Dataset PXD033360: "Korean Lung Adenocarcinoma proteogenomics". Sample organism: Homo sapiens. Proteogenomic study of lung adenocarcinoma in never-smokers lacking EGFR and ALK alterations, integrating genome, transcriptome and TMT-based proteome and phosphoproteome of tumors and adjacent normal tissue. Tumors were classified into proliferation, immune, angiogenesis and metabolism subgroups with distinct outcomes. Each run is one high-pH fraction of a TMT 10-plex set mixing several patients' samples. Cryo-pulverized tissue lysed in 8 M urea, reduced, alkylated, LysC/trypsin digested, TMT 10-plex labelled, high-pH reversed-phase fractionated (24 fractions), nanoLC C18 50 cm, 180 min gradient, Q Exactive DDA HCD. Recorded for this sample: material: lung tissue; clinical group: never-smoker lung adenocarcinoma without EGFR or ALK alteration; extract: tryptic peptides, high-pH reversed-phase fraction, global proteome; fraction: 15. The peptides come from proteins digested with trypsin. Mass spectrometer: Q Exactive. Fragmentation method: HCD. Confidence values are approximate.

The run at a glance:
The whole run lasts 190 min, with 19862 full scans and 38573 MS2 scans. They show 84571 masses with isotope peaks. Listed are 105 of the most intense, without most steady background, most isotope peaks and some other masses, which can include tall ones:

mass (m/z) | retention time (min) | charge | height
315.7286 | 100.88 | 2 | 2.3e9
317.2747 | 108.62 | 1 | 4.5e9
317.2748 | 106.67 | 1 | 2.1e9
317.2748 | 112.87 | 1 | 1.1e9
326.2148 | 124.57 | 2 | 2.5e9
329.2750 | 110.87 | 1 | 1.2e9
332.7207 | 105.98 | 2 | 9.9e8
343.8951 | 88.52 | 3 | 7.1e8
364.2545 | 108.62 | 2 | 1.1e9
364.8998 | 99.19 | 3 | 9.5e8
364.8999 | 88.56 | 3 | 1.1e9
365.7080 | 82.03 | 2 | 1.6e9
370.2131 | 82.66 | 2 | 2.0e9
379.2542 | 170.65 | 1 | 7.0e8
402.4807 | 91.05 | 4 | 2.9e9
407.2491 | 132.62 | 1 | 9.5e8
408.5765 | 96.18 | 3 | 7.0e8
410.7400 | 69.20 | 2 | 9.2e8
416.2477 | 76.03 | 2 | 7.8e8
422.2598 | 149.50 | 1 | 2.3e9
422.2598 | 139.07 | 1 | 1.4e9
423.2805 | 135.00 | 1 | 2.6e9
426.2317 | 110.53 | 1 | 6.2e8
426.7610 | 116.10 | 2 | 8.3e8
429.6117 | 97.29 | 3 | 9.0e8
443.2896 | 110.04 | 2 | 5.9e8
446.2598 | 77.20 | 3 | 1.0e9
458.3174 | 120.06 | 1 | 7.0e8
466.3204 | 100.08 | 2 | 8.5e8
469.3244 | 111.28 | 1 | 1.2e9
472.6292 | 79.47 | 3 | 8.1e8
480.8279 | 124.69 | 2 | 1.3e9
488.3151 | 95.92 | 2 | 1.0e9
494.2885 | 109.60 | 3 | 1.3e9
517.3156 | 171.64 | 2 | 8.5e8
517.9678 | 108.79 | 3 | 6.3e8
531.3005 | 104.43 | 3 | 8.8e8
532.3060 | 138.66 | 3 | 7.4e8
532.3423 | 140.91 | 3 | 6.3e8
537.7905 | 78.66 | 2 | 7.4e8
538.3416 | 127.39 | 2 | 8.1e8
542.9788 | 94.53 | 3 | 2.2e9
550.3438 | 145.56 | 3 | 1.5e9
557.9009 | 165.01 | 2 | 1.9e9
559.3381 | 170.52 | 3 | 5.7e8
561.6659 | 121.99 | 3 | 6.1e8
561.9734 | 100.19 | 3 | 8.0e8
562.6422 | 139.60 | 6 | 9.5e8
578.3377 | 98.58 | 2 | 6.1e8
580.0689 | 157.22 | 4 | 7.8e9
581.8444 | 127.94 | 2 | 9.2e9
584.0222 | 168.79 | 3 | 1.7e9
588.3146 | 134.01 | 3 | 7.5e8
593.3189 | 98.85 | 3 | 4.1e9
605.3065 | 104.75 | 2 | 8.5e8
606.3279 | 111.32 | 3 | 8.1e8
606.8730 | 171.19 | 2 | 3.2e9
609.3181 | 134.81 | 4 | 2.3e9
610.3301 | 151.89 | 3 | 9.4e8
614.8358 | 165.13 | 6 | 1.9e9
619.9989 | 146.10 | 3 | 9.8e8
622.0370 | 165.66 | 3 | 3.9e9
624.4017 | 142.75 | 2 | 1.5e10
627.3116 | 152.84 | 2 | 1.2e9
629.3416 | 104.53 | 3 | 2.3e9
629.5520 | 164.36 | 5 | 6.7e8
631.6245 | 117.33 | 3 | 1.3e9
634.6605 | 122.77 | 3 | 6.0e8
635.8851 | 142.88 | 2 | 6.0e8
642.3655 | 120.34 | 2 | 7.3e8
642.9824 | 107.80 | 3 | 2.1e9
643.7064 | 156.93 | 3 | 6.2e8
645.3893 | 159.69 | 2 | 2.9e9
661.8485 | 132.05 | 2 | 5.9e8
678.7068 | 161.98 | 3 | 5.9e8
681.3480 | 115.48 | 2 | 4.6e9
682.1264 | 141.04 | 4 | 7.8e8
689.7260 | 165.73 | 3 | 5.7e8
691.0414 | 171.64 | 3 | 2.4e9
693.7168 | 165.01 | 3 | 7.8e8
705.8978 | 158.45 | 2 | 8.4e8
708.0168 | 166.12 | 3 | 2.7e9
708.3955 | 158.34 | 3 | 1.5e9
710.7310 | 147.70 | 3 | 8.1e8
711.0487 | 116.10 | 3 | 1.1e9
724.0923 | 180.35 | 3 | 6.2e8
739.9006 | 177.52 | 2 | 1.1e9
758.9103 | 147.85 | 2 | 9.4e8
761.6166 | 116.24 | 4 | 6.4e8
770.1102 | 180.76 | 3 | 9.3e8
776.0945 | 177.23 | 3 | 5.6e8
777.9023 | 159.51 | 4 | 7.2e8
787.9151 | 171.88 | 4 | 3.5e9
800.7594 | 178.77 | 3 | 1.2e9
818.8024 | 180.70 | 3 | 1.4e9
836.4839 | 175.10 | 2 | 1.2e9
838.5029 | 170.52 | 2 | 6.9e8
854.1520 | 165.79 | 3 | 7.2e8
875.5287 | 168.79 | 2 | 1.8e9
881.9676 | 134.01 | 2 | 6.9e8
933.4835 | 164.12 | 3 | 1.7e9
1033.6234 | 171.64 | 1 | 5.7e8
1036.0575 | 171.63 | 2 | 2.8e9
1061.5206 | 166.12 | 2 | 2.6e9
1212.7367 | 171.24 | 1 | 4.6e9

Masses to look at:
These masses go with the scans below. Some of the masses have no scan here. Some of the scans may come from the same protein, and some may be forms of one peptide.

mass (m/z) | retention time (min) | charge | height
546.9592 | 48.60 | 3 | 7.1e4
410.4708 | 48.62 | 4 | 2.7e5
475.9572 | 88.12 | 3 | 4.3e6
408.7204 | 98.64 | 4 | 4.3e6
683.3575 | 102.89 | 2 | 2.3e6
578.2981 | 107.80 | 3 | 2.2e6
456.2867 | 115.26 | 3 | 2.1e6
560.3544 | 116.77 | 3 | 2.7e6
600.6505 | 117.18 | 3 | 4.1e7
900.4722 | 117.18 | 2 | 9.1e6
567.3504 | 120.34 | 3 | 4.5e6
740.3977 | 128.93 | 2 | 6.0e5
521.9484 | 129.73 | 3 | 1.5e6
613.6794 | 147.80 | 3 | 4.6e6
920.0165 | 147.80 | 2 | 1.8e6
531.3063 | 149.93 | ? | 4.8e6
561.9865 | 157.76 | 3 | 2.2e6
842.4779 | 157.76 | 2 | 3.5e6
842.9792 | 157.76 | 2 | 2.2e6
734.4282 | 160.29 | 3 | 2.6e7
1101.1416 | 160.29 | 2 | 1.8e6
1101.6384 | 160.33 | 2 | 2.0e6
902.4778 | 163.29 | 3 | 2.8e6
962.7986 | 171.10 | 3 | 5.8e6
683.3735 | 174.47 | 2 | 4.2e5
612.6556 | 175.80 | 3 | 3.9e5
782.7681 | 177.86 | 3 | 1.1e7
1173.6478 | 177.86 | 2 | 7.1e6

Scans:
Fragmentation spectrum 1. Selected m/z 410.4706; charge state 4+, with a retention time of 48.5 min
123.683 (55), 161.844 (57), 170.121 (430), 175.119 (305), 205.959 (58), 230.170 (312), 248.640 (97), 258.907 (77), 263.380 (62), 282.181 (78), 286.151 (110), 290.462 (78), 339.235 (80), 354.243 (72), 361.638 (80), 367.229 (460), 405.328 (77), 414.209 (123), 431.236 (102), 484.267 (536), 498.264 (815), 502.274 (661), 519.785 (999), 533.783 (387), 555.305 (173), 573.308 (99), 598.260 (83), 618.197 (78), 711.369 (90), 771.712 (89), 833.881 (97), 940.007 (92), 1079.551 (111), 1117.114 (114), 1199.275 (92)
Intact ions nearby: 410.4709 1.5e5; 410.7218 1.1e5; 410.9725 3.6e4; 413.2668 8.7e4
Top hit: [TMT6plex]-HEATRGNAAAQQR
P(correct): 0.98
Other candidates: -
From: Protein sel-1 homolog 3 (SEL1L3, Q68CR1)
Ion assignments: y1+ at 175.119; whole tag at 230.170; b2++ at 248.640; y2-NH3+ at 286.151; a1+ at 339.235; b1+ at 367.229; y3-NH3+ at 414.209; y3+ at 431.236; b7++ at 498.264; y4+ at 502.274; b8++ at 533.783; y5+ at 573.308

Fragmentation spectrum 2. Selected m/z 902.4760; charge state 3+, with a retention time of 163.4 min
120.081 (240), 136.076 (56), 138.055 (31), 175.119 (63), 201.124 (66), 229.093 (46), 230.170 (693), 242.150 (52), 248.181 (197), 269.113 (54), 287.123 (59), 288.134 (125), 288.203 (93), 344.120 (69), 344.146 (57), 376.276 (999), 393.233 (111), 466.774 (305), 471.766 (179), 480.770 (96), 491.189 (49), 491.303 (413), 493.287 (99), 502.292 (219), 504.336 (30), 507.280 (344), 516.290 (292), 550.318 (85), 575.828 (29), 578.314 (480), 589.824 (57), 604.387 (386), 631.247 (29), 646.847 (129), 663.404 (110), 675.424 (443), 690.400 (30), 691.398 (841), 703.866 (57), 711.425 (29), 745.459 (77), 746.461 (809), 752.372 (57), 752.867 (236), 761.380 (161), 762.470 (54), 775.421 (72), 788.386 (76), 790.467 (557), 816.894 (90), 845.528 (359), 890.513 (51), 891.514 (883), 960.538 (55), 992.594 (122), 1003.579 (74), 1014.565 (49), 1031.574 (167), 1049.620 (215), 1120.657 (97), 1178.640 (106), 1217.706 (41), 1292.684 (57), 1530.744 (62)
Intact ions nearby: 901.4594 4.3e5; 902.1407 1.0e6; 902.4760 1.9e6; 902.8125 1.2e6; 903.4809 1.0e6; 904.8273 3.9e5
Top hit: [TMT6plex]-YNALVM[Oxidation]SAFNNDAGFVAALDK[TMT6plex]
P(correct): 0.99
Other candidates: -
From: Cullin-1 (CUL1, Q13616)
Ion assignments: F immonium at 120.081; Y immonium at 136.076; internal NN at 229.093; whole tag at 230.170; internal VAA at 242.150; internal NND at 344.120; y1+ at 376.276; b1+ at 393.233; internal FNND at 491.189; y2+ at 491.303; b2+ at 507.280; a3+ at 550.318; b3+ at 578.314; y3+ at 604.387; a4+ at 663.404; y4+ at 675.424; b4+ at 691.398; y5+ at 746.461; a5+ at 762.470; b5+ at 790.467; y6+ at 845.528; b7-CH4SO+ at 960.538; y7+ at 992.594; b8-CH4SO+ at 1031.574; y8+ at 1049.620; y9+ at 1120.657; b9-CH4SO+ at 1178.640; b10-CH4SO+ at 1292.684

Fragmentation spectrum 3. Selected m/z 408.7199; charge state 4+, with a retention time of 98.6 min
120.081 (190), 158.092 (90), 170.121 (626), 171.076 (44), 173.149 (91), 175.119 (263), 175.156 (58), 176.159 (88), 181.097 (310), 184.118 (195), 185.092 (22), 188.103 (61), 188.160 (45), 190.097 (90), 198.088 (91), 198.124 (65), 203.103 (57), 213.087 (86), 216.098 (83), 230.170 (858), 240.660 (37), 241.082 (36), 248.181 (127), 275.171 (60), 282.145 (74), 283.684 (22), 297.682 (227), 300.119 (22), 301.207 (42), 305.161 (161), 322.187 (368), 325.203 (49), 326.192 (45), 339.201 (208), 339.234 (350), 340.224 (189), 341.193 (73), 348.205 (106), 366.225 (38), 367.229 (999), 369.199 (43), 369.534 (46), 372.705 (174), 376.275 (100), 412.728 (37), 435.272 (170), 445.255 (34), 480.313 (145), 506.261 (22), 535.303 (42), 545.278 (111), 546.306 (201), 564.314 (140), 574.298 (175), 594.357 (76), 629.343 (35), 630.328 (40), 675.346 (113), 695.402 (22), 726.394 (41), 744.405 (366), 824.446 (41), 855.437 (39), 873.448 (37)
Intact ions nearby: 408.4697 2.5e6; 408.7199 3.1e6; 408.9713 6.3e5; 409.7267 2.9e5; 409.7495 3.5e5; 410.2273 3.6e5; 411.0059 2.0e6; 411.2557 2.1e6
Top hit: [TMT6plex]-HLNTEPM[Oxidation]EIFR
P(correct): 0.85
Other candidates: -
From: Signal transducer and activator of transcription 2 (STAT2, P52630)
Ion assignments: F immonium at 120.081; y1-NH3+ at 158.092; y1+ at 175.119; b1++ at 184.118; internal NT-CO at 188.103; internal NT-H2O at 198.088; internal NT at 216.098; whole tag at 230.170; b2++ at 240.660; b3++ at 297.682; y2-NH3+ at 305.161; y2+ at 322.187; b4-H2O++ at 339.201; a1+ at 339.234; b4++ at 348.205; b1+ at 367.229; b5++ at 412.728; y3+ at 435.272; b2+ at 480.313; y4-H2O+ at 546.306; y4+ at 564.314; b3+ at 594.357; b4+ at 695.402; y6-CH4SO+ at 744.405; b5+ at 824.446; y7-CH4SO+ at 873.448

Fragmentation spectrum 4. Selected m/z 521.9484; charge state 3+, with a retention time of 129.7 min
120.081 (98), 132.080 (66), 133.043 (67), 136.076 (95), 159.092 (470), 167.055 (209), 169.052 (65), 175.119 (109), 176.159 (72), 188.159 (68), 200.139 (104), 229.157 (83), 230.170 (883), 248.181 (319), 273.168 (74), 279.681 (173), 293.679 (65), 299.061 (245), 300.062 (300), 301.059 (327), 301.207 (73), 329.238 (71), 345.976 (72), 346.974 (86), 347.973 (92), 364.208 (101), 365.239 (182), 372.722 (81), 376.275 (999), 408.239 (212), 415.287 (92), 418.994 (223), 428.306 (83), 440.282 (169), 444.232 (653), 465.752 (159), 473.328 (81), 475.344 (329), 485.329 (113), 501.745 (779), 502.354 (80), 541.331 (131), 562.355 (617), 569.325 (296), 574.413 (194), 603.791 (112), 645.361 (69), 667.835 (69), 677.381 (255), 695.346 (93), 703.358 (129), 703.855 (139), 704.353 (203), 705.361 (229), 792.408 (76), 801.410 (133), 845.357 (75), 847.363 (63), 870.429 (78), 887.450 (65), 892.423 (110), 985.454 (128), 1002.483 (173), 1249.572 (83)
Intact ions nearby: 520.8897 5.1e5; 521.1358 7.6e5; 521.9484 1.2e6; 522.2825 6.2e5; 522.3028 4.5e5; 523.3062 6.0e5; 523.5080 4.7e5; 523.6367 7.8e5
Top hit: [TMT6plex]-AREWDDWK[TMT6plex]
P(correct): 0.99
Other candidates: -
From: Immunoglobulin-binding protein 1 (IGBP1, P78318) (or a close relative)
Ion assignments: W immonium at 159.092; b2++ at 229.157; whole tag at 230.170; y2-NH3++ at 273.168; b3++ at 293.679; b1+ at 301.207; y1+ at 376.275; b2-NH3+ at 440.282; b5++ at 444.232; b6++ at 501.745; y2+ at 562.355; b3-NH3+ at 569.325; y3+ at 677.381; y4+ at 792.408; b5-NH3+ at 870.429; b5+ at 887.450; b6-NH3+ at 985.454; b6+ at 1002.483

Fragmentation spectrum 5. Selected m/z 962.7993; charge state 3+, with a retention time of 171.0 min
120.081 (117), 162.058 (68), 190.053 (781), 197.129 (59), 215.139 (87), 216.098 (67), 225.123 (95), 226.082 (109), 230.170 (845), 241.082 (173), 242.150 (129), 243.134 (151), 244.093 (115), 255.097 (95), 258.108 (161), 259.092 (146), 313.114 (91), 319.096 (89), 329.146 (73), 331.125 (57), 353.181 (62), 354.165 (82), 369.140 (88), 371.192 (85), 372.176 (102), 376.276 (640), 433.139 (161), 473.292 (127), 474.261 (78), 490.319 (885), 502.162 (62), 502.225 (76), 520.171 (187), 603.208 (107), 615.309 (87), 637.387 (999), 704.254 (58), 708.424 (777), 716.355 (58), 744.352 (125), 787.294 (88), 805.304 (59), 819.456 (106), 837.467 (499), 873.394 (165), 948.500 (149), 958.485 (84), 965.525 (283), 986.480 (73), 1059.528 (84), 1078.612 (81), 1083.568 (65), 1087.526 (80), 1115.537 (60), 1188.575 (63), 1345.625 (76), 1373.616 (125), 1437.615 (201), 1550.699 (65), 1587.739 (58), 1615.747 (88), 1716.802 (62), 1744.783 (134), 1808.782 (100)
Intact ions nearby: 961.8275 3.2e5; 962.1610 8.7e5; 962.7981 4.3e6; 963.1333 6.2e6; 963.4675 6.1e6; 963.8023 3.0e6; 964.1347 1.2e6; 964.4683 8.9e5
Top hit: [Acetyl]-M[Oxidation]ENSTTTISREELEELQEAFNK[TMT6plex]
P(correct): 0.99
Other candidates: -
From: Plastin-1 (PLS1, Q14651)
Ion assignments: F immonium at 120.081; a1+ at 162.058; b1+ at 190.053; internal TI-H2O at 197.129; internal TI at 215.139; internal EN-CO at 216.098; internal EL-H2O at 225.123; internal EN-H2O at 226.082; whole tag at 230.170; internal EE-H2O at 241.082; internal LQ at 242.150; internal EL at 243.134; internal EN at 244.093; b2-CH4SO+ at 255.097; internal QE at 258.108; internal EE at 259.092; internal ENS-H2O at 313.114; b2+ at 319.096; internal QEA at 329.146; internal ENS at 331.125; internal ELQ-H2O at 353.181; internal EEL-H2O at 354.165; b3-CH4SO+ at 369.140; internal ELQ at 371.192; internal EEL at 372.176; y1+ at 376.276; b3+ at 433.139; y2-NH3+ at 473.292; y6-H2O++ at 474.261; y2+ at 490.319; b4-H2O+ at 502.162; internal SREE at 502.225; b4+ at 520.171; b5-H2O+ at 603.208; y3+ at 637.387; b6-H2O+ at 704.254; y4+ at 708.424; b7-H2O+ at 805.304; y5-H2O+ at 819.456; y5+ at 837.467; y6-NH3+ at 948.500; y6+ at 965.525; y7+ at 1078.612; b10-CH4SO+ at 1115.537; b12-CH4SO+ at 1373.616; b12+ at 1437.615; b13+ at 1550.699; b14-CH4SO+ at 1615.747; b15-CH4SO+ at 1744.783; b15+ at 1808.782

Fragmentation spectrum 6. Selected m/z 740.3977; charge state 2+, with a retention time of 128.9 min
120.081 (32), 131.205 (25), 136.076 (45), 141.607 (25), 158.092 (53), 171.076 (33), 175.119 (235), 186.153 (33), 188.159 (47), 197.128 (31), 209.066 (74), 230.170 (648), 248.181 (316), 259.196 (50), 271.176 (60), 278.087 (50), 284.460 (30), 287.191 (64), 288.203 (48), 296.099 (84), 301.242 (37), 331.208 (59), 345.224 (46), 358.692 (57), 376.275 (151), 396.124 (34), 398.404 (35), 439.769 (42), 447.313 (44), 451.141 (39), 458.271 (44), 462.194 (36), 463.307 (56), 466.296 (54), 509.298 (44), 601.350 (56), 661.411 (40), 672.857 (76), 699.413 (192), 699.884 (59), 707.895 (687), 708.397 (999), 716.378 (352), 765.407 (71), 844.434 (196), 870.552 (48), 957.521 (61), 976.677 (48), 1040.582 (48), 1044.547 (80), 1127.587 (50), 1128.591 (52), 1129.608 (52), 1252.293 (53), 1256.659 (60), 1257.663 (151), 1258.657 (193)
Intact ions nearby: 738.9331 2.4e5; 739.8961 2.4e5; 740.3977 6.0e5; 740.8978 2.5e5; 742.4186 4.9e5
Top hit: [TMT6plex]-GLNSDQLSM[Oxidation]LR at M+1
P(correct): 0.99
Other candidates: -
From: Signal transducer and activator of transcription 2 (STAT2, P52630)
Ion assignments: y1-NH3+ at 158.092; y1+ at 175.119; whole tag at 230.170; a1+ at 259.196; y2-NH3+ at 271.176; b1+ at 287.191; y2+ at 288.203; y4-CH4SO+ at 458.271; b4+ at 601.350; y6-CH4SO+ at 699.413; prec-CH4SO++ at 707.895; prec-CH4SO++ M+1 at 708.397; b5+ at 716.378; b6+ at 844.434; b7+ at 957.521; b8+ at 1044.547; b9-CH4SO+ at 1127.587; b9-CH4SO+ M+1 at 1128.591

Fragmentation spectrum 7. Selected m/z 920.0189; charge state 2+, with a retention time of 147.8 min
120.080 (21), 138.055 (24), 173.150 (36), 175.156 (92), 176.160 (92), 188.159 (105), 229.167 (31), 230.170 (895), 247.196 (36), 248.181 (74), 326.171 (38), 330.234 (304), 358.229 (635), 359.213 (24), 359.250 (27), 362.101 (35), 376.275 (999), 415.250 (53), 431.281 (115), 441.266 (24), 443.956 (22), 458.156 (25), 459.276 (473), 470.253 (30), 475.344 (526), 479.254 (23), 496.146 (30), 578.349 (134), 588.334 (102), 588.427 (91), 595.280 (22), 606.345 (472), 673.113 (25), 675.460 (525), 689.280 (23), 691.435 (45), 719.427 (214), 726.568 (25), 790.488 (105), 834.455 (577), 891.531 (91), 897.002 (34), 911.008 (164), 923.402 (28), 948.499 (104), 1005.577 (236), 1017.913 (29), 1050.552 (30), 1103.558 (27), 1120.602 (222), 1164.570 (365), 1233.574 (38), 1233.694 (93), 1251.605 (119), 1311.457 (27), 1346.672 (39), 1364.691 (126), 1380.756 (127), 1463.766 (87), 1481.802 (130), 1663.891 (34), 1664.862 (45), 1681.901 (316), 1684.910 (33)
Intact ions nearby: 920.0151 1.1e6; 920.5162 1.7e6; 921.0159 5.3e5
Top hit: [TMT6plex]-QTFIDNTDSIVK[TMT6plex]
P(correct): 0.99
Other candidates: -
From: Ras GTPase-activating-like protein IQGAP2 (IQGAP2, Q13576)
Ion assignments: F immonium at 120.080; whole tag at 230.170; a1+ at 330.234; b1+ at 358.229; y1-NH3+ at 359.250; y1+ at 376.275; a2+ at 431.281; b2-H2O+ at 441.266; b2+ at 459.276; y2+ at 475.344; a3+ at 578.349; b3-H2O+ at 588.334; y3+ at 588.427; b3+ at 606.345; y4+ at 675.460; a4+ at 691.435; b4+ at 719.427; y5+ at 790.488; b5+ at 834.455; y6+ at 891.531; prec-H2O++ at 911.008; b6+ at 948.499; y7+ at 1005.577; y8+ at 1120.602; b8+ at 1164.570; y9+ at 1233.694; b9+ at 1251.605; b10-H2O+ at 1346.672; b10+ at 1364.691; y10+ at 1380.756; b11+ at 1463.766; y11+ at 1481.802

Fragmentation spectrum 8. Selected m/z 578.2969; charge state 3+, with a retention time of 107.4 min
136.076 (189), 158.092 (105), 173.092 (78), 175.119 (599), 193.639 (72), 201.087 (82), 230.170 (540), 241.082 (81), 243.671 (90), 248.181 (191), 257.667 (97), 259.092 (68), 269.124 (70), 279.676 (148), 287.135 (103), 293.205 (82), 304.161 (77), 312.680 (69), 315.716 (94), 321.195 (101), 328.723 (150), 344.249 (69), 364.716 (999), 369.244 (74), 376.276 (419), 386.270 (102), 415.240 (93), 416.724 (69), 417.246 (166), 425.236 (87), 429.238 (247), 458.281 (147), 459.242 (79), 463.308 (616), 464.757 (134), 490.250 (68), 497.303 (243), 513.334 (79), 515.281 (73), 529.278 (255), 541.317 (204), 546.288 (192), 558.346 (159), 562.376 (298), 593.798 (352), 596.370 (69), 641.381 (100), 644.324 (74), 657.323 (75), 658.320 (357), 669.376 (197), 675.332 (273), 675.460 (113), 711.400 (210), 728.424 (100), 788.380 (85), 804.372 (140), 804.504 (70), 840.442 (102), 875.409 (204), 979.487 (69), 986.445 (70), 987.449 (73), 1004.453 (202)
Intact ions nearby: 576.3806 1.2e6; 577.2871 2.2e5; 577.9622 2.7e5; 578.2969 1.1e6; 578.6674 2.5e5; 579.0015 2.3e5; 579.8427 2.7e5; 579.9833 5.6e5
Top hit: [TMT6plex]-RQVDEAEEEIER at M+1
P(correct): 0.99
Other candidates: -
From: Cingulin (CGN, Q9P2M7)
Ion assignments: y1-NH3+ at 158.092; internal EA-CO at 173.092; y1+ at 175.119; b1++ at 193.639; internal EA at 201.087; whole tag at 230.170; internal EE-H2O at 241.082; b2++ at 257.667; internal EE at 259.092; y2-NH3+ at 287.135; y2+ at 304.161; b4++ at 364.716; b1+ at 386.270; y3+ at 417.246; b5++ at 429.238; b6++ at 464.757; b2-NH3+ at 497.303; b7++ at 529.278; y4+ at 546.288; b8++ at 593.798; b3-NH3+ at 596.370; y5-H2O+ at 657.323; b9++ at 658.320; y5+ at 675.332; b4-NH3+ at 711.400; b4+ at 728.424; y6+ at 804.372; b5-NH3+ at 840.442; y7+ at 875.409; y8-H2O+ at 986.445; y8-H2O+ M+1 at 987.449; y8+ at 1004.453

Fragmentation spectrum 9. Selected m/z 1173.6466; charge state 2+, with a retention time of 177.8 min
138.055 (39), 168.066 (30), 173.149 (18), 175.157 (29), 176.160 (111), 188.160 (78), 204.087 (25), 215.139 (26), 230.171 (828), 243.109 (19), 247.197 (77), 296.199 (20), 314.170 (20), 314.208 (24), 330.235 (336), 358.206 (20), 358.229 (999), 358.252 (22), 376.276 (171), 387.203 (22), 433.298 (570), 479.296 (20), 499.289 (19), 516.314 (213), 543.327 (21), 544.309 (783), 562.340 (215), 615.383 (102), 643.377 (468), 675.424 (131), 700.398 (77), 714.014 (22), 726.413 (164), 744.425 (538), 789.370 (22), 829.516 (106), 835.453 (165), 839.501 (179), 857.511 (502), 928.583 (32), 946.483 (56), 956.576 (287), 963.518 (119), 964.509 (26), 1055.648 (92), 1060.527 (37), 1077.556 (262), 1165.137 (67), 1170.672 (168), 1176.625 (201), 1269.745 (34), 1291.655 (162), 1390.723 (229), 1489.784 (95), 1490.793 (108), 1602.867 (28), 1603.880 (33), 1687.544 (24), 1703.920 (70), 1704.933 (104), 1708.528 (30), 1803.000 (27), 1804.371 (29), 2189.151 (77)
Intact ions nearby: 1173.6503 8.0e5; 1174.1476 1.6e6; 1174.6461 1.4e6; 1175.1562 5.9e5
Top hit: [TMT6plex]-QWVTLVVDVNQC[Carbamidomethyl]LEGK[TMT6plex]
P(correct): 0.99
Other candidates: -
From: Ras GTPase-activating-like protein IQGAP2 (IQGAP2, Q13576)
Ion assignments: internal TL at 215.139; whole tag at 230.171; internal NQ at 243.109; internal VTL-H2O at 296.199; internal VVD at 314.170; internal VTL at 314.208; a1+ at 330.235; b1+ at 358.229; y1+ at 376.276; internal WVT at 387.203; y2+ at 433.298; a2+ at 516.314; b2+ at 544.309; y3+ at 562.340; a3+ at 615.383; b3+ at 643.377; y4+ at 675.424; b4-H2O+ at 726.413; b4+ at 744.425; a5+ at 829.516; y5+ at 835.453; b5-H2O+ at 839.501; b5+ at 857.511; a6+ at 928.583; y6-NH3+ at 946.483; b6+ at 956.576; y6+ at 963.518; b7+ at 1055.648; y7-NH3+ at 1060.527; y7+ at 1077.556; prec-NH3++ at 1165.137; b8+ at 1170.672; y8+ at 1176.625; b9+ at 1269.745; y9+ at 1291.655; y10+ at 1390.723; y11+ at 1489.784; y11+ M+1 at 1490.793; y12+ at 1602.867; y12+ M+1 at 1603.880; y13+ at 1703.920; y13+ M+1 at 1704.933; y14+ at 1803.000

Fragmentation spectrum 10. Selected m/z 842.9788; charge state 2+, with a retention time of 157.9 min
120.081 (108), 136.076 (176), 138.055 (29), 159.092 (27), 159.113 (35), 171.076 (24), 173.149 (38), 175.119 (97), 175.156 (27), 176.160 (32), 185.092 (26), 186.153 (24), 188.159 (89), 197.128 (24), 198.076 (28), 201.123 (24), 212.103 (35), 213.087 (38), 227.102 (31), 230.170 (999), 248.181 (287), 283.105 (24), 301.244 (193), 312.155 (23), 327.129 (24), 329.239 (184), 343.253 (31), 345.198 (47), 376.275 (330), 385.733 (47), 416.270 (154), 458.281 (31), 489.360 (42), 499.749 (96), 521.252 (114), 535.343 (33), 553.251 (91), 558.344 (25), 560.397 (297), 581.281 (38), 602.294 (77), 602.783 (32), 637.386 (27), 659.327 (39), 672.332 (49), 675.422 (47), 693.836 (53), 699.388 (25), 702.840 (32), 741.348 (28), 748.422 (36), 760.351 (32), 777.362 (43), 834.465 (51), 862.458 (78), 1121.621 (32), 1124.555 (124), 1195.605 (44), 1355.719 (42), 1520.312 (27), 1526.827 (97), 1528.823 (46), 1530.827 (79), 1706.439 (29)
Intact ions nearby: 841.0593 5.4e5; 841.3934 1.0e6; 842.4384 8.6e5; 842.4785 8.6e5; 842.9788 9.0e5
Top hit: [TMT6plex]-VSFGQNFDALK[TMT6plex] at M+1
P(correct): 0.99
Other candidates: -
From: Collagen alpha-5(VI) chain (COL6A5, A8TX70)
Ion assignments: F immonium at 120.081; whole tag at 230.170; a1+ at 301.244; b1+ at 329.239; y1+ at 376.275; b2+ at 416.270; y2+ at 489.360; a3+ at 535.343; y3+ at 560.397; y4+ at 675.422; b5+ at 748.422; a6+ at 834.465; b6+ at 862.458; y8+ at 1121.621; b8+ at 1124.555; b9+ at 1195.605; y10+ at 1355.719

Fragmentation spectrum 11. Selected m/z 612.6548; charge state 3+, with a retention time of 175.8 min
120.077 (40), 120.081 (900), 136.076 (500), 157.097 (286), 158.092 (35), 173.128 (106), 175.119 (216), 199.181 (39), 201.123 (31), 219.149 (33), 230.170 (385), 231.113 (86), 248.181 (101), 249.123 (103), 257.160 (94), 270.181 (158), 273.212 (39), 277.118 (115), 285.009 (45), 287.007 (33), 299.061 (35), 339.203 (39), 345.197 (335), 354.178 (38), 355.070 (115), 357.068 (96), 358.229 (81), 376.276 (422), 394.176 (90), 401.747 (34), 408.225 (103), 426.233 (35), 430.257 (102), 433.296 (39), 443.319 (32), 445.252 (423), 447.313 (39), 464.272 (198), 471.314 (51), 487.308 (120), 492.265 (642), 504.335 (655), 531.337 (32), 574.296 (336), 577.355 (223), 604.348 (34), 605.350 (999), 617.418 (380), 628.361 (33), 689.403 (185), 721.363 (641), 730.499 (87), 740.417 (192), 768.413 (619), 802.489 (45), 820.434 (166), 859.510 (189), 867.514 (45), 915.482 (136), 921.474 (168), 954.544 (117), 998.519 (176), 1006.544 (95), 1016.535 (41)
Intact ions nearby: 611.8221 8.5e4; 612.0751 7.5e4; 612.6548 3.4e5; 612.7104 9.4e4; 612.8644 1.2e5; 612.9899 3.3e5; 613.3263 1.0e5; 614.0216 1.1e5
Top hit: [TMT6plex]-DFIYFTVFEGNVR
P(correct): 0.99
Other candidates: -
From: Protein sel-1 homolog 3 (SEL1L3, Q68CR1)
Ion assignments: F immonium at 120.081; Y immonium at 136.076; y1-NH3+ at 158.092; internal TV-CO at 173.128; y1+ at 175.119; internal TV at 201.123; whole tag at 230.170; internal FT-H2O at 231.113; internal FT at 249.123; y2-NH3+ at 257.160; internal FE at 277.118; b1+ at 345.197; y4+ at 445.252; a2+ at 464.272; b2+ at 492.265; y5+ at 574.296; a3+ at 577.355; b3+ at 605.350; y6+ at 721.363; a4+ at 740.417; b4+ at 768.413; y7+ at 820.434; b5+ at 915.482; y8+ at 921.474; b6-H2O+ at 998.519; b6+ at 1016.535

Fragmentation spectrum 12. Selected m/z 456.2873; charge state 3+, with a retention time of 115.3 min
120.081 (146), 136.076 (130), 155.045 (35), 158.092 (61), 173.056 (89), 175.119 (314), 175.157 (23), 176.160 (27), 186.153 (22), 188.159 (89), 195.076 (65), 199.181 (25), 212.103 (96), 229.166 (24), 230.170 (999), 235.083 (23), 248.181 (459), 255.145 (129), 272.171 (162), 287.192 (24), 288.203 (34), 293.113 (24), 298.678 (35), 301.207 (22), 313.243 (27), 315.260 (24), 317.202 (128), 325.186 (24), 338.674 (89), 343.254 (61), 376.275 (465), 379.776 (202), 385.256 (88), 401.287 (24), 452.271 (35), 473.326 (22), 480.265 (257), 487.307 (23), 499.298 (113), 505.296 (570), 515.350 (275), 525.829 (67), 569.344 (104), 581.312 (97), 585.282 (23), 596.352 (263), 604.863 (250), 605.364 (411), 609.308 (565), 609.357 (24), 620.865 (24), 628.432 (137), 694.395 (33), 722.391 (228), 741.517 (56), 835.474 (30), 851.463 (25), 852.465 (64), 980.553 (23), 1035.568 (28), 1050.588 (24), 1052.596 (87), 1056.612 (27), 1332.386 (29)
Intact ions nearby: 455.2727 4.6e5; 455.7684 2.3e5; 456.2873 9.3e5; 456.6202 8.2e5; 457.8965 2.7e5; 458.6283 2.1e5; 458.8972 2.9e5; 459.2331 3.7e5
Top hit: [TMT6plex]-SYELIRK[TMT6plex]
P(correct): 0.98
Other candidates: -
From: Inositol-tetrakisphosphate 1-kinase (ITPK1, Q13572)
Ion assignments: Y immonium at 136.076; whole tag at 230.170; b1+ at 317.202; y1+ at 376.275; y4++ at 379.776; a2+ at 452.271; b2+ at 480.265; y2-NH3+ at 515.350; y6++ at 525.829; a3+ at 581.312; b3+ at 609.308; y3-NH3+ at 628.432; a4+ at 694.395; b4+ at 722.391; y4-NH3+ at 741.517; b5+ at 835.474

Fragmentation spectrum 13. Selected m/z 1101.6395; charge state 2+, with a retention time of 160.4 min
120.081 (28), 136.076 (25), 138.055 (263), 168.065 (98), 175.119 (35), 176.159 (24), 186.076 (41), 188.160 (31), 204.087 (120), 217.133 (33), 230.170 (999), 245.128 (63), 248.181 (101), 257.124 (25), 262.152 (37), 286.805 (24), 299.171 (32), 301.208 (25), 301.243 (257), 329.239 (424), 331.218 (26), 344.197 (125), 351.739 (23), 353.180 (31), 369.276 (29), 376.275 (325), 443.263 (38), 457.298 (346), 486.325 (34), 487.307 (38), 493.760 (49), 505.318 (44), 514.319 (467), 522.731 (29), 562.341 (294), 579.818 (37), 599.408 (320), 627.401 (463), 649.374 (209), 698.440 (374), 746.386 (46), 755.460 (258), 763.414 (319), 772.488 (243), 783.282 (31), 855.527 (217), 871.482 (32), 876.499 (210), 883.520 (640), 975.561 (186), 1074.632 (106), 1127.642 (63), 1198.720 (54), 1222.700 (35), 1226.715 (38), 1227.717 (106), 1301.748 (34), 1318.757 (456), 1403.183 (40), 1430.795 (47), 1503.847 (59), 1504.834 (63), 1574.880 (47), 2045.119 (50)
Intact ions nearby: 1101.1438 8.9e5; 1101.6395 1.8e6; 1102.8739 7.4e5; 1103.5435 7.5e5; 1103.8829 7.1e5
Top hit: [TMT6plex]-VQGIAGQPFVVLNSGEK[TMT6plex] at M+1
P(correct): 0.99
Other candidates: -
From: Cingulin (CGN, Q9P2M7)
Ion assignments: F immonium at 120.081; internal PF-CO at 217.133; whole tag at 230.170; internal PF at 245.128; internal AGQ at 257.124; internal QGI at 299.171; a1+ at 301.243; b1+ at 329.239; internal PFV at 344.197; y1+ at 376.275; internal PFVV at 443.263; b2+ at 457.298; a3+ at 486.325; y2-H2O+ at 487.307; y2+ at 505.318; b3+ at 514.319; y3+ at 562.341; a4+ at 599.408; b4+ at 627.401; y4+ at 649.374; b5+ at 698.440; y5-NH3+ at 746.386; b6+ at 755.460; y5+ at 763.414; a7+ at 855.527; y6+ at 876.499; b7+ at 883.520; y7+ at 975.561; y8+ at 1074.632; b9+ at 1127.642; a10+ at 1198.720; b10+ at 1226.715; b10+ M+1 at 1227.717; y10+ at 1318.757; y12+ at 1503.847; y13+ at 1574.880

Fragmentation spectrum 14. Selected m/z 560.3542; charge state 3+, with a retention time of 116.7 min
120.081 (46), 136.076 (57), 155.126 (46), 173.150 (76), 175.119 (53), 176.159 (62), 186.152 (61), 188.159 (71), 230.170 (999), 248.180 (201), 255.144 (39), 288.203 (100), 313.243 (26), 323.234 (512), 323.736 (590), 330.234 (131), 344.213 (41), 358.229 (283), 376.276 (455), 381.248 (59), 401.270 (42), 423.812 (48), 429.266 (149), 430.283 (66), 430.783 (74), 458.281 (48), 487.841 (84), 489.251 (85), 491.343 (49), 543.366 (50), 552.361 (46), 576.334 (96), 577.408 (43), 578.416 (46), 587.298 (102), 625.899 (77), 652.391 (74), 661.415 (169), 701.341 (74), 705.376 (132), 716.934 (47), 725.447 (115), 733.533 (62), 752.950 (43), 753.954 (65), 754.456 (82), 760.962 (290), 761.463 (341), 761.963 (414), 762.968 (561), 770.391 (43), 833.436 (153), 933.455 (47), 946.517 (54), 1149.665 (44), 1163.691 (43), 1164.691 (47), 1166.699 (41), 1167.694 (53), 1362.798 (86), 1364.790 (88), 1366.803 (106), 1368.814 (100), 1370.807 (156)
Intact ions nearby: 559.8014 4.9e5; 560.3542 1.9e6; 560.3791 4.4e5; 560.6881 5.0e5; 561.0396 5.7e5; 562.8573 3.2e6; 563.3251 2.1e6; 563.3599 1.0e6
Top hit: [TMT6plex]-QAFEQIK[TMT6plex]K[TMT6plex]
P(correct): 0.99
Other candidates: -
From: Structural maintenance of chromosomes protein 1A (SMC1A, Q14683)
Ion assignments: F immonium at 120.081; whole tag at 230.170; a1+ at 330.234; b1+ at 358.229; y1+ at 376.276; a2+ at 401.270; y3++ at 423.812; b2+ at 429.266; y4++ at 487.841; y5++ at 552.361; b3+ at 576.334; y6++ at 625.899; b7++ at 652.391; y7++ at 661.415; b4+ at 705.376; y2+ at 733.533; b5+ at 833.436; b6+ at 946.517

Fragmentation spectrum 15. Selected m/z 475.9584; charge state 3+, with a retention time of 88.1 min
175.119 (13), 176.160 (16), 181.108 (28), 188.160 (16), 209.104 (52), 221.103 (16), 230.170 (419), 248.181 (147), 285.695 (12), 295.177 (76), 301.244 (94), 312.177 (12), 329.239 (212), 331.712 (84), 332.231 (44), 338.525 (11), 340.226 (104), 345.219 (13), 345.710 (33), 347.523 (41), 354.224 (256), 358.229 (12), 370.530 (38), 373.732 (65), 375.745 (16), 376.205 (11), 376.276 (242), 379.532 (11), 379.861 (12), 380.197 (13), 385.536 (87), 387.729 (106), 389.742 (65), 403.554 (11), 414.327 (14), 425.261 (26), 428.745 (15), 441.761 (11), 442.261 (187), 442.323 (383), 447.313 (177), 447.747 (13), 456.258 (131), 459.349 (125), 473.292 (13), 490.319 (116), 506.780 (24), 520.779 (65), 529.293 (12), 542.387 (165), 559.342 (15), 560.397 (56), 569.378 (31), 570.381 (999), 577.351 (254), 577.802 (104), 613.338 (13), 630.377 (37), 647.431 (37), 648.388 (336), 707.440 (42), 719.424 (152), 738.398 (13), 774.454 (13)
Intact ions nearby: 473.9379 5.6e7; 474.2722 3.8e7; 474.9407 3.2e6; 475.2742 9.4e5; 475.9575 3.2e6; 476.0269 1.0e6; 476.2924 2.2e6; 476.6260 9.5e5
Top hit: [TMT6plex]-VLQHAASNK[TMT6plex]
P(correct): 0.99
Other candidates: -
From: Ras GTPase-activating-like protein IQGAP2 (IQGAP2, Q13576)
Ion assignments: internal HA-CO at 181.108; internal HA at 209.104; whole tag at 230.170; a1+ at 301.244; b1+ at 329.239; b4-H2O++ at 345.219; b4-NH3++ at 345.710; b4++ at 354.224; y1+ at 376.276; b5++ at 389.742; a2+ at 414.327; b6++ at 425.261; y6++ at 428.745; b2+ at 442.323; y2-NH3+ at 473.292; y2+ at 490.319; a3+ at 542.387; y3-H2O+ at 559.342; b3+ at 570.381; y3+ at 577.351; y4-H2O+ at 630.377; y4+ at 648.388; b4+ at 707.440; y5+ at 719.424

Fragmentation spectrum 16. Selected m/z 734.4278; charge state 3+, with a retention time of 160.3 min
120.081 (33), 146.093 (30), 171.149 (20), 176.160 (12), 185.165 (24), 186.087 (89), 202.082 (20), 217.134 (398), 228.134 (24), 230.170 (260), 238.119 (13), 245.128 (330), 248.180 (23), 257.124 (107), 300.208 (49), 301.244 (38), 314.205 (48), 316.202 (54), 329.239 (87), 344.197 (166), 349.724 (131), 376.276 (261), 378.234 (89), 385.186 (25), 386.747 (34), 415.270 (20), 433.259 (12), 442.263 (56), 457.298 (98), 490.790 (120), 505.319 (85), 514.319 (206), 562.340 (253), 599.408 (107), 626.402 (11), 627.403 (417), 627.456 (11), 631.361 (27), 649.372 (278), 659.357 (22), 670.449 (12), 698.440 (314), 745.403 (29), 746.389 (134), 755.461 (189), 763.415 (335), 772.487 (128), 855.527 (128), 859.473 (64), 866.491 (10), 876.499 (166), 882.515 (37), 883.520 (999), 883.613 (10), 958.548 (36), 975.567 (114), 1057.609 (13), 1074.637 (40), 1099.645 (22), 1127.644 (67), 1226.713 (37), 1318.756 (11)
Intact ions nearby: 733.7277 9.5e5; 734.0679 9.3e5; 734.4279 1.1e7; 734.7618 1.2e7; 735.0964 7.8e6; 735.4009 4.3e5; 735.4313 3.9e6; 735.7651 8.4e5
Top hit: [TMT6plex]-VQGIAGQPFVVLNSGEK[TMT6plex]
P(correct): 0.99
Other candidates: -
From: Cingulin (CGN, Q9P2M7)
Ion assignments: F immonium at 120.081; internal QG at 186.087; internal NS at 202.082; internal PF-CO at 217.134; internal LN at 228.134; whole tag at 230.170; internal PF at 245.128; internal AGQ at 257.124; a1+ at 301.244; b1+ at 329.239; internal PFV at 344.197; y1+ at 376.276; b2+ at 457.298; y2+ at 505.319; b3+ at 514.319; y3+ at 562.340; a4+ at 599.408; b4+ at 627.403; y4-H2O+ at 631.361; y4+ at 649.372; a5+ at 670.449; b5+ at 698.440; y5-H2O+ at 745.403; y5-NH3+ at 746.389; b6+ at 755.461; y5+ at 763.415; a7+ at 855.527; y6-NH3+ at 859.473; b7-NH3+ at 866.491; y6+ at 876.499; b7+ at 883.520; y7-NH3+ at 958.548; y7+ at 975.567; y8-NH3+ at 1057.609; y8+ at 1074.637; a9+ at 1099.645; b9+ at 1127.644; b10+ at 1226.713; y10+ at 1318.756

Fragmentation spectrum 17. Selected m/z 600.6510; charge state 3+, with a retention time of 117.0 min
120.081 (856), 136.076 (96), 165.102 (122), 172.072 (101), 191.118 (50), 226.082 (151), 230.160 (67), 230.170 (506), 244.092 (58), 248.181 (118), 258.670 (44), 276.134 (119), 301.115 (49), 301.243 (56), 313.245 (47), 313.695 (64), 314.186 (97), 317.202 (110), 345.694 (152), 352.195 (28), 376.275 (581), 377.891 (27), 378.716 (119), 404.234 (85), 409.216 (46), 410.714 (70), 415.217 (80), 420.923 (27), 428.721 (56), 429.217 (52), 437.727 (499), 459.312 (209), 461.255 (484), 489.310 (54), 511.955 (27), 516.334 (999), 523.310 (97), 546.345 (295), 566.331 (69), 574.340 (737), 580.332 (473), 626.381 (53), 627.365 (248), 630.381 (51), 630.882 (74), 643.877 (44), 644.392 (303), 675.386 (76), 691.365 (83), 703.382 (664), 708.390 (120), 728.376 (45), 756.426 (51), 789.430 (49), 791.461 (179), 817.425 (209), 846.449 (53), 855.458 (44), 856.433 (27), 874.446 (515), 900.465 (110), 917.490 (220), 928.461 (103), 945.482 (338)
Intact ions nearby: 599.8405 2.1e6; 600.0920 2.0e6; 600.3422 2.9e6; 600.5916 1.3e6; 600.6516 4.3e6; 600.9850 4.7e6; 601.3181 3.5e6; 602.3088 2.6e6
Top hit: [TMT6plex]-SSGIENGAFQGM[Oxidation]K[TMT6plex]
P(correct): 0.99
Other candidates: -
From: Decorin (DCN, P07585)
Ion assignments: F immonium at 120.081; internal NG at 172.072; internal EN-H2O at 226.082; whole tag at 230.170; internal EN at 244.092; internal FQ at 276.134; internal ENG at 301.115; b1+ at 317.202; y1+ at 376.275; b2+ at 404.234; y2-CH4SO+ at 459.312; b3+ at 461.255; y3-CH4SO+ at 516.334; y2+ at 523.310; a4+ at 546.345; b4+ at 574.340; y3+ at 580.332; y4-CH4SO+ at 644.392; a5+ at 675.386; y4-NH3+ at 691.365; b5+ at 703.382; y4+ at 708.390; a6+ at 789.430; y5-CH4SO+ at 791.461; b6+ at 817.425; a7+ at 846.449; y5+ at 855.458; b7-H2O+ at 856.433; b7+ at 874.446; prec++ at 900.465; a8+ at 917.490; b8-NH3+ at 928.461; b8+ at 945.482

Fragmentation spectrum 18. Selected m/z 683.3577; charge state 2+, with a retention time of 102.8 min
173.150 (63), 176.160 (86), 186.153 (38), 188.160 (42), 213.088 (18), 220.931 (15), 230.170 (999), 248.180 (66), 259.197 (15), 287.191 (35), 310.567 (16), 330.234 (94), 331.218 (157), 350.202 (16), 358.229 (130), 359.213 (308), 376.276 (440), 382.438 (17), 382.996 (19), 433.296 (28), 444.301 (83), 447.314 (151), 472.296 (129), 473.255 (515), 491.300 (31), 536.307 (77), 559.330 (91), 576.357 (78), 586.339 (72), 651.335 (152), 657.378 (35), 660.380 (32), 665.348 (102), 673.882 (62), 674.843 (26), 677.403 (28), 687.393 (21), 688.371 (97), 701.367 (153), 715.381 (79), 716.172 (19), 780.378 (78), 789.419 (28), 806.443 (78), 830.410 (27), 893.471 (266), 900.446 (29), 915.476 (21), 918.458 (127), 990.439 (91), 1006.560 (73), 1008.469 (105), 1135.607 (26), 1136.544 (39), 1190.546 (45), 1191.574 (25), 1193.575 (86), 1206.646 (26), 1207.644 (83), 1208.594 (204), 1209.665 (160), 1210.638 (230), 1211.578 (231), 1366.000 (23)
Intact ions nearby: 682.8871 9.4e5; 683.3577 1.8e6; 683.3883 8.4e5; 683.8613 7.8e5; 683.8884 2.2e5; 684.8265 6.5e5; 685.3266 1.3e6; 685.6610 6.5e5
Top hit: [TMT6plex]-QDLEC[Carbamidomethyl]DK[TMT6plex]
P(correct): 0.99
Other candidates: -
From: Cingulin (CGN, Q9P2M7) (or a close relative)
Ion assignments: whole tag at 230.170; a1+ at 330.234; b1+ at 358.229; y1+ at 376.276; b2+ at 473.255; y2+ at 491.300; b3+ at 586.339; y3+ at 651.335; prec-NH3++ at 674.843; b4+ at 715.381; y4+ at 780.378; y5+ at 893.471; b6+ at 990.439
Further peaks fit a co-eluting peptide: [TMT6plex]-EISETEAK[TMT6plex] (2+, m/z 682.89): y2+ at 447.314; b2+ at 472.296; b3+ at 559.330; y3+ at 576.357; y4+ at 677.403; b4+ at 688.371; b5+ at 789.419; y5+ at 806.443; b6+ at 918.458; y7+ at 1006.560

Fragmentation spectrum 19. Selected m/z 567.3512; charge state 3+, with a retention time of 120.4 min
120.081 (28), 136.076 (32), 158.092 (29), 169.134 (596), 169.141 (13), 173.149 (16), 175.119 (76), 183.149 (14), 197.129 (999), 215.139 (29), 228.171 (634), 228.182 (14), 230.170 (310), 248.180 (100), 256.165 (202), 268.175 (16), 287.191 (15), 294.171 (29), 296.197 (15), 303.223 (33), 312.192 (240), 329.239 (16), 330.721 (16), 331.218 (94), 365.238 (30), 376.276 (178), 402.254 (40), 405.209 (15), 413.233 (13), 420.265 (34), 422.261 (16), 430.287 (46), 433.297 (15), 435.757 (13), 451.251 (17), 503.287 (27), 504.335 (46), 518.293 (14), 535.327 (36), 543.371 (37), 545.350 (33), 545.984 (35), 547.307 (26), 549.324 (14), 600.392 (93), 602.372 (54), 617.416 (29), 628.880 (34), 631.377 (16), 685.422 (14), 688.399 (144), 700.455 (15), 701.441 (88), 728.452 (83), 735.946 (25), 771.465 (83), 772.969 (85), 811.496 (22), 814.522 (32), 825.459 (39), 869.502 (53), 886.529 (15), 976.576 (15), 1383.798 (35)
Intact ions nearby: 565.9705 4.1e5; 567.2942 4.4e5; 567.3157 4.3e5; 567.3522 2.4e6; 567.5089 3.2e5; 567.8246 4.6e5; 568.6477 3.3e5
Top hit: [TMT6plex]-TLTGVLPERQK[TMT6plex]
P(correct): 0.90
Other candidates: -
From: Ubiquitin-like domain-containing CTD phosphatase 1 (UBLCP1, Q8WVY7)
Ion assignments: whole tag at 230.170; a1+ at 303.223; y3++ at 330.721; b1+ at 331.218; y1+ at 376.276; y2+ at 504.335; b3+ at 545.350; b4+ at 602.372; y9++ at 628.880; y10++ at 685.422; b5+ at 701.441; y4-H2O+ at 771.465; b6+ at 814.522; y5-NH3+ at 869.502; y5+ at 886.529

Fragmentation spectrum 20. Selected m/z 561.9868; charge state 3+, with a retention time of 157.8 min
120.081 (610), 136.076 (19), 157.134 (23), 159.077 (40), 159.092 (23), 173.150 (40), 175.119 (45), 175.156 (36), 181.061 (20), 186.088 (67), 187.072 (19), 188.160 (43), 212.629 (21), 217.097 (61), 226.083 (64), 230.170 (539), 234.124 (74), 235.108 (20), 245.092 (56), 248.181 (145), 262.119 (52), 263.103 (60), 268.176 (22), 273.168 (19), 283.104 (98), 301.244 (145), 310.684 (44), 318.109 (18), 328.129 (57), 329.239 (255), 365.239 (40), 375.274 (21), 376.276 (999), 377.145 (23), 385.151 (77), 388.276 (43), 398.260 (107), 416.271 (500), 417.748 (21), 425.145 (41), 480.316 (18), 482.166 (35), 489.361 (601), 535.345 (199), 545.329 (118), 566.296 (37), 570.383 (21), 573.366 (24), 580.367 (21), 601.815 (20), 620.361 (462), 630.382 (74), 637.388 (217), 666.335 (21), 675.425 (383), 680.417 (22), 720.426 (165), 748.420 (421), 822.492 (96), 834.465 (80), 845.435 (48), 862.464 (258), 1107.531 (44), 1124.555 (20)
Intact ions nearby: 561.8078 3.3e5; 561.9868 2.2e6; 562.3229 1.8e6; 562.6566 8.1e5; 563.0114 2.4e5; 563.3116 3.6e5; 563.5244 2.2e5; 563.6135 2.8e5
Top hit: [TMT6plex]-VSFGQNFDALK[TMT6plex]
P(correct): 0.99
Other candidates: -
From: Collagen alpha-5(VI) chain (COL6A5, A8TX70)
Ion assignments: F immonium at 120.081; internal DA-CO at 159.077; internal GQ at 186.088; internal DA at 187.072; internal SF-H2O at 217.097; whole tag at 230.170; internal NF-CO at 234.124; internal SF at 235.108; internal NF at 262.119; internal FD at 263.103; a1+ at 301.244; b1+ at 329.239; y1+ at 376.276; internal NFD at 377.145; a2+ at 388.276; b2-H2O+ at 398.260; b2+ at 416.271; y2+ at 489.361; a3+ at 535.345; b3-H2O+ at 545.329; b4+ at 620.361; y4+ at 675.425; a5+ at 720.426; b5+ at 748.420; y5+ at 822.492; a6+ at 834.465; b6-NH3+ at 845.435; b6+ at 862.464; b8-NH3+ at 1107.531; b8+ at 1124.555

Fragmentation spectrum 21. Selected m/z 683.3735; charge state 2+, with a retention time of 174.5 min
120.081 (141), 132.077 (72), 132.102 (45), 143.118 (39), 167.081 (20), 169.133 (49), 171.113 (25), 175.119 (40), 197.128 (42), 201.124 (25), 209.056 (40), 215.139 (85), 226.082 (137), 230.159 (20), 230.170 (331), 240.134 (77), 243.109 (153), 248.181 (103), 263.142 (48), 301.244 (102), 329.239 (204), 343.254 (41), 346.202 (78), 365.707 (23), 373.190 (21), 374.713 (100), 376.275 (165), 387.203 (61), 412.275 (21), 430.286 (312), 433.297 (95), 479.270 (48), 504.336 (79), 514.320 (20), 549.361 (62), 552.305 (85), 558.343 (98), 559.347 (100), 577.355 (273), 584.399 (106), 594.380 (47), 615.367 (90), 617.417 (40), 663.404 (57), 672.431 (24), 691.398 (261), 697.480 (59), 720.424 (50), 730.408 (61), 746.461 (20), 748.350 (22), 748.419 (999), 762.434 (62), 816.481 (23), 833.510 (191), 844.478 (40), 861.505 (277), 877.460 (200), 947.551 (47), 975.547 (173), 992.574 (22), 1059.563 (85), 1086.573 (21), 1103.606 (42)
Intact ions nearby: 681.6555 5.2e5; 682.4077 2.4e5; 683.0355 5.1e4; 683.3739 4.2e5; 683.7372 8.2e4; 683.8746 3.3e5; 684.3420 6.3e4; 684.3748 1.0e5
Top hit: [TMT6plex]-VTFNGLNQMI
P(correct): 0.99
Other candidates: -
From: Decorin (DCN, P07585)
Ion assignments: F immonium at 120.081; y1+ at 132.102; internal GL-CO at 143.118; internal GL at 171.113; whole tag at 230.170; internal NQ at 243.109; y2+ at 263.142; a1+ at 301.244; b1+ at 329.239; y3-H2O+ at 373.190; b2-H2O+ at 412.275; b2+ at 430.286; a3+ at 549.361; b3-H2O+ at 559.347; b3+ at 577.355; a4+ at 663.404; b4+ at 691.398; a5+ at 720.424; b5-H2O+ at 730.408; b5+ at 748.419; a6+ at 833.510; b6-NH3+ at 844.478; b6+ at 861.505; a7+ at 947.551; b7+ at 975.547; b8-NH3+ at 1086.573; b8+ at 1103.606

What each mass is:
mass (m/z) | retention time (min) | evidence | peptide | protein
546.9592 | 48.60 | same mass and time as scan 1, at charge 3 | [TMT6plex]-HEATRGNAAAQQR | SEL1L3
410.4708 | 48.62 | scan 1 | [TMT6plex]-HEATRGNAAAQQR | SEL1L3
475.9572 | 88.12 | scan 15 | [TMT6plex]-VLQHAASNK[TMT6plex] | IQGAP2
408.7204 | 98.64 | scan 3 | [TMT6plex]-HLNTEPM[Oxidation]EIFR | STAT2
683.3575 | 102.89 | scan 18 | [TMT6plex]-QDLEC[Carbamidomethyl]DK[TMT6plex] | CGN (or a close relative)
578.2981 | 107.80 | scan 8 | [TMT6plex]-RQVDEAEEEIER at M+1 | CGN
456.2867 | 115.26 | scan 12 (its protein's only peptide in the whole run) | [TMT6plex]-SYELIRK[TMT6plex] | ITPK1 (rests on one peptide)
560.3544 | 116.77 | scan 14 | [TMT6plex]-QAFEQIK[TMT6plex]K[TMT6plex] | SMC1A
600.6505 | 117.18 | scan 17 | [TMT6plex]-SSGIENGAFQGM[Oxidation]K[TMT6plex] | DCN
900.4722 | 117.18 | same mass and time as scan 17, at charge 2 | [TMT6plex]-SSGIENGAFQGM[Oxidation]K[TMT6plex] | DCN
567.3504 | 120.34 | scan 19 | [TMT6plex]-TLTGVLPERQK[TMT6plex] | UBLCP1
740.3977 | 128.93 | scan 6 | [TMT6plex]-GLNSDQLSM[Oxidation]LR at M+1 | STAT2
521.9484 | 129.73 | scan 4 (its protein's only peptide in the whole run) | [TMT6plex]-AREWDDWK[TMT6plex] | IGBP1 (or a close relative) (rests on one peptide)
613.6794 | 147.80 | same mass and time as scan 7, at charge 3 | [TMT6plex]-QTFIDNTDSIVK[TMT6plex] | IQGAP2
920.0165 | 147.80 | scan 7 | [TMT6plex]-QTFIDNTDSIVK[TMT6plex] | IQGAP2
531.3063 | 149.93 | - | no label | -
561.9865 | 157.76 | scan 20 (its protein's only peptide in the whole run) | [TMT6plex]-VSFGQNFDALK[TMT6plex] | COL6A5 (rests on one peptide)
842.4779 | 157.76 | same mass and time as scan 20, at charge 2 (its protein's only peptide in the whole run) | [TMT6plex]-VSFGQNFDALK[TMT6plex] | COL6A5 (rests on one peptide)
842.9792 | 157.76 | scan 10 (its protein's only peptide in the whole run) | [TMT6plex]-VSFGQNFDALK[TMT6plex] at M+1 | COL6A5 (rests on one peptide)
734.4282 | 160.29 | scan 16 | [TMT6plex]-VQGIAGQPFVVLNSGEK[TMT6plex] | CGN
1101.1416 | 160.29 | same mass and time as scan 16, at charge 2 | [TMT6plex]-VQGIAGQPFVVLNSGEK[TMT6plex] | CGN
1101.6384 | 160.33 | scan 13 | [TMT6plex]-VQGIAGQPFVVLNSGEK[TMT6plex] at M+1 | CGN
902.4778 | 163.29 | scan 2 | [TMT6plex]-YNALVM[Oxidation]SAFNNDAGFVAALDK[TMT6plex] | CUL1
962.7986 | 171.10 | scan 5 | [Acetyl]-M[Oxidation]ENSTTTISREELEELQEAFNK[TMT6plex] | PLS1
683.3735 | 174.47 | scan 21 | [TMT6plex]-VTFNGLNQMI | DCN
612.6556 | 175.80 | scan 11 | [TMT6plex]-DFIYFTVFEGNVR | SEL1L3
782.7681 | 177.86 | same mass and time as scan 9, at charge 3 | [TMT6plex]-QWVTLVVDVNQC[Carbamidomethyl]LEGK[TMT6plex] | IQGAP2
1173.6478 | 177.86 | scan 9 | [TMT6plex]-QWVTLVVDVNQC[Carbamidomethyl]LEGK[TMT6plex] | IQGAP2

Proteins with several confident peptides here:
- Scans 1 and 11: 2 peptides of Protein sel-1 homolog 3 (SEL1L3, Q68CR1). These scans cover residues 82-94 and 682-694 of its 1132 residues.
- Scans 3 and 6: 2 peptides of Signal transducer and activator of transcription 2 (STAT2, P52630). These scans cover residues 511-521 and 797-807 of its 851 residues.
- Scans 7, 9 and 15: 3 peptides of Ras GTPase-activating-like protein IQGAP2 (IQGAP2, Q13576). These scans cover residues 537-552, 715-726 and 1144-1152 of its 1575 residues.
- Scans 8, 13, 16 and 18: 3 peptides of Cingulin (CGN, Q9P2M7). These scans cover residues 57-73, 1014-1020 and 1112-1123 of its 1203 residues. 1 of the peptides could also come from a close relative.
- Scans 17 and 21: 2 peptides of Decorin (DCN, P07585). These scans cover residues 168-177 and 188-200 of its 359 residues.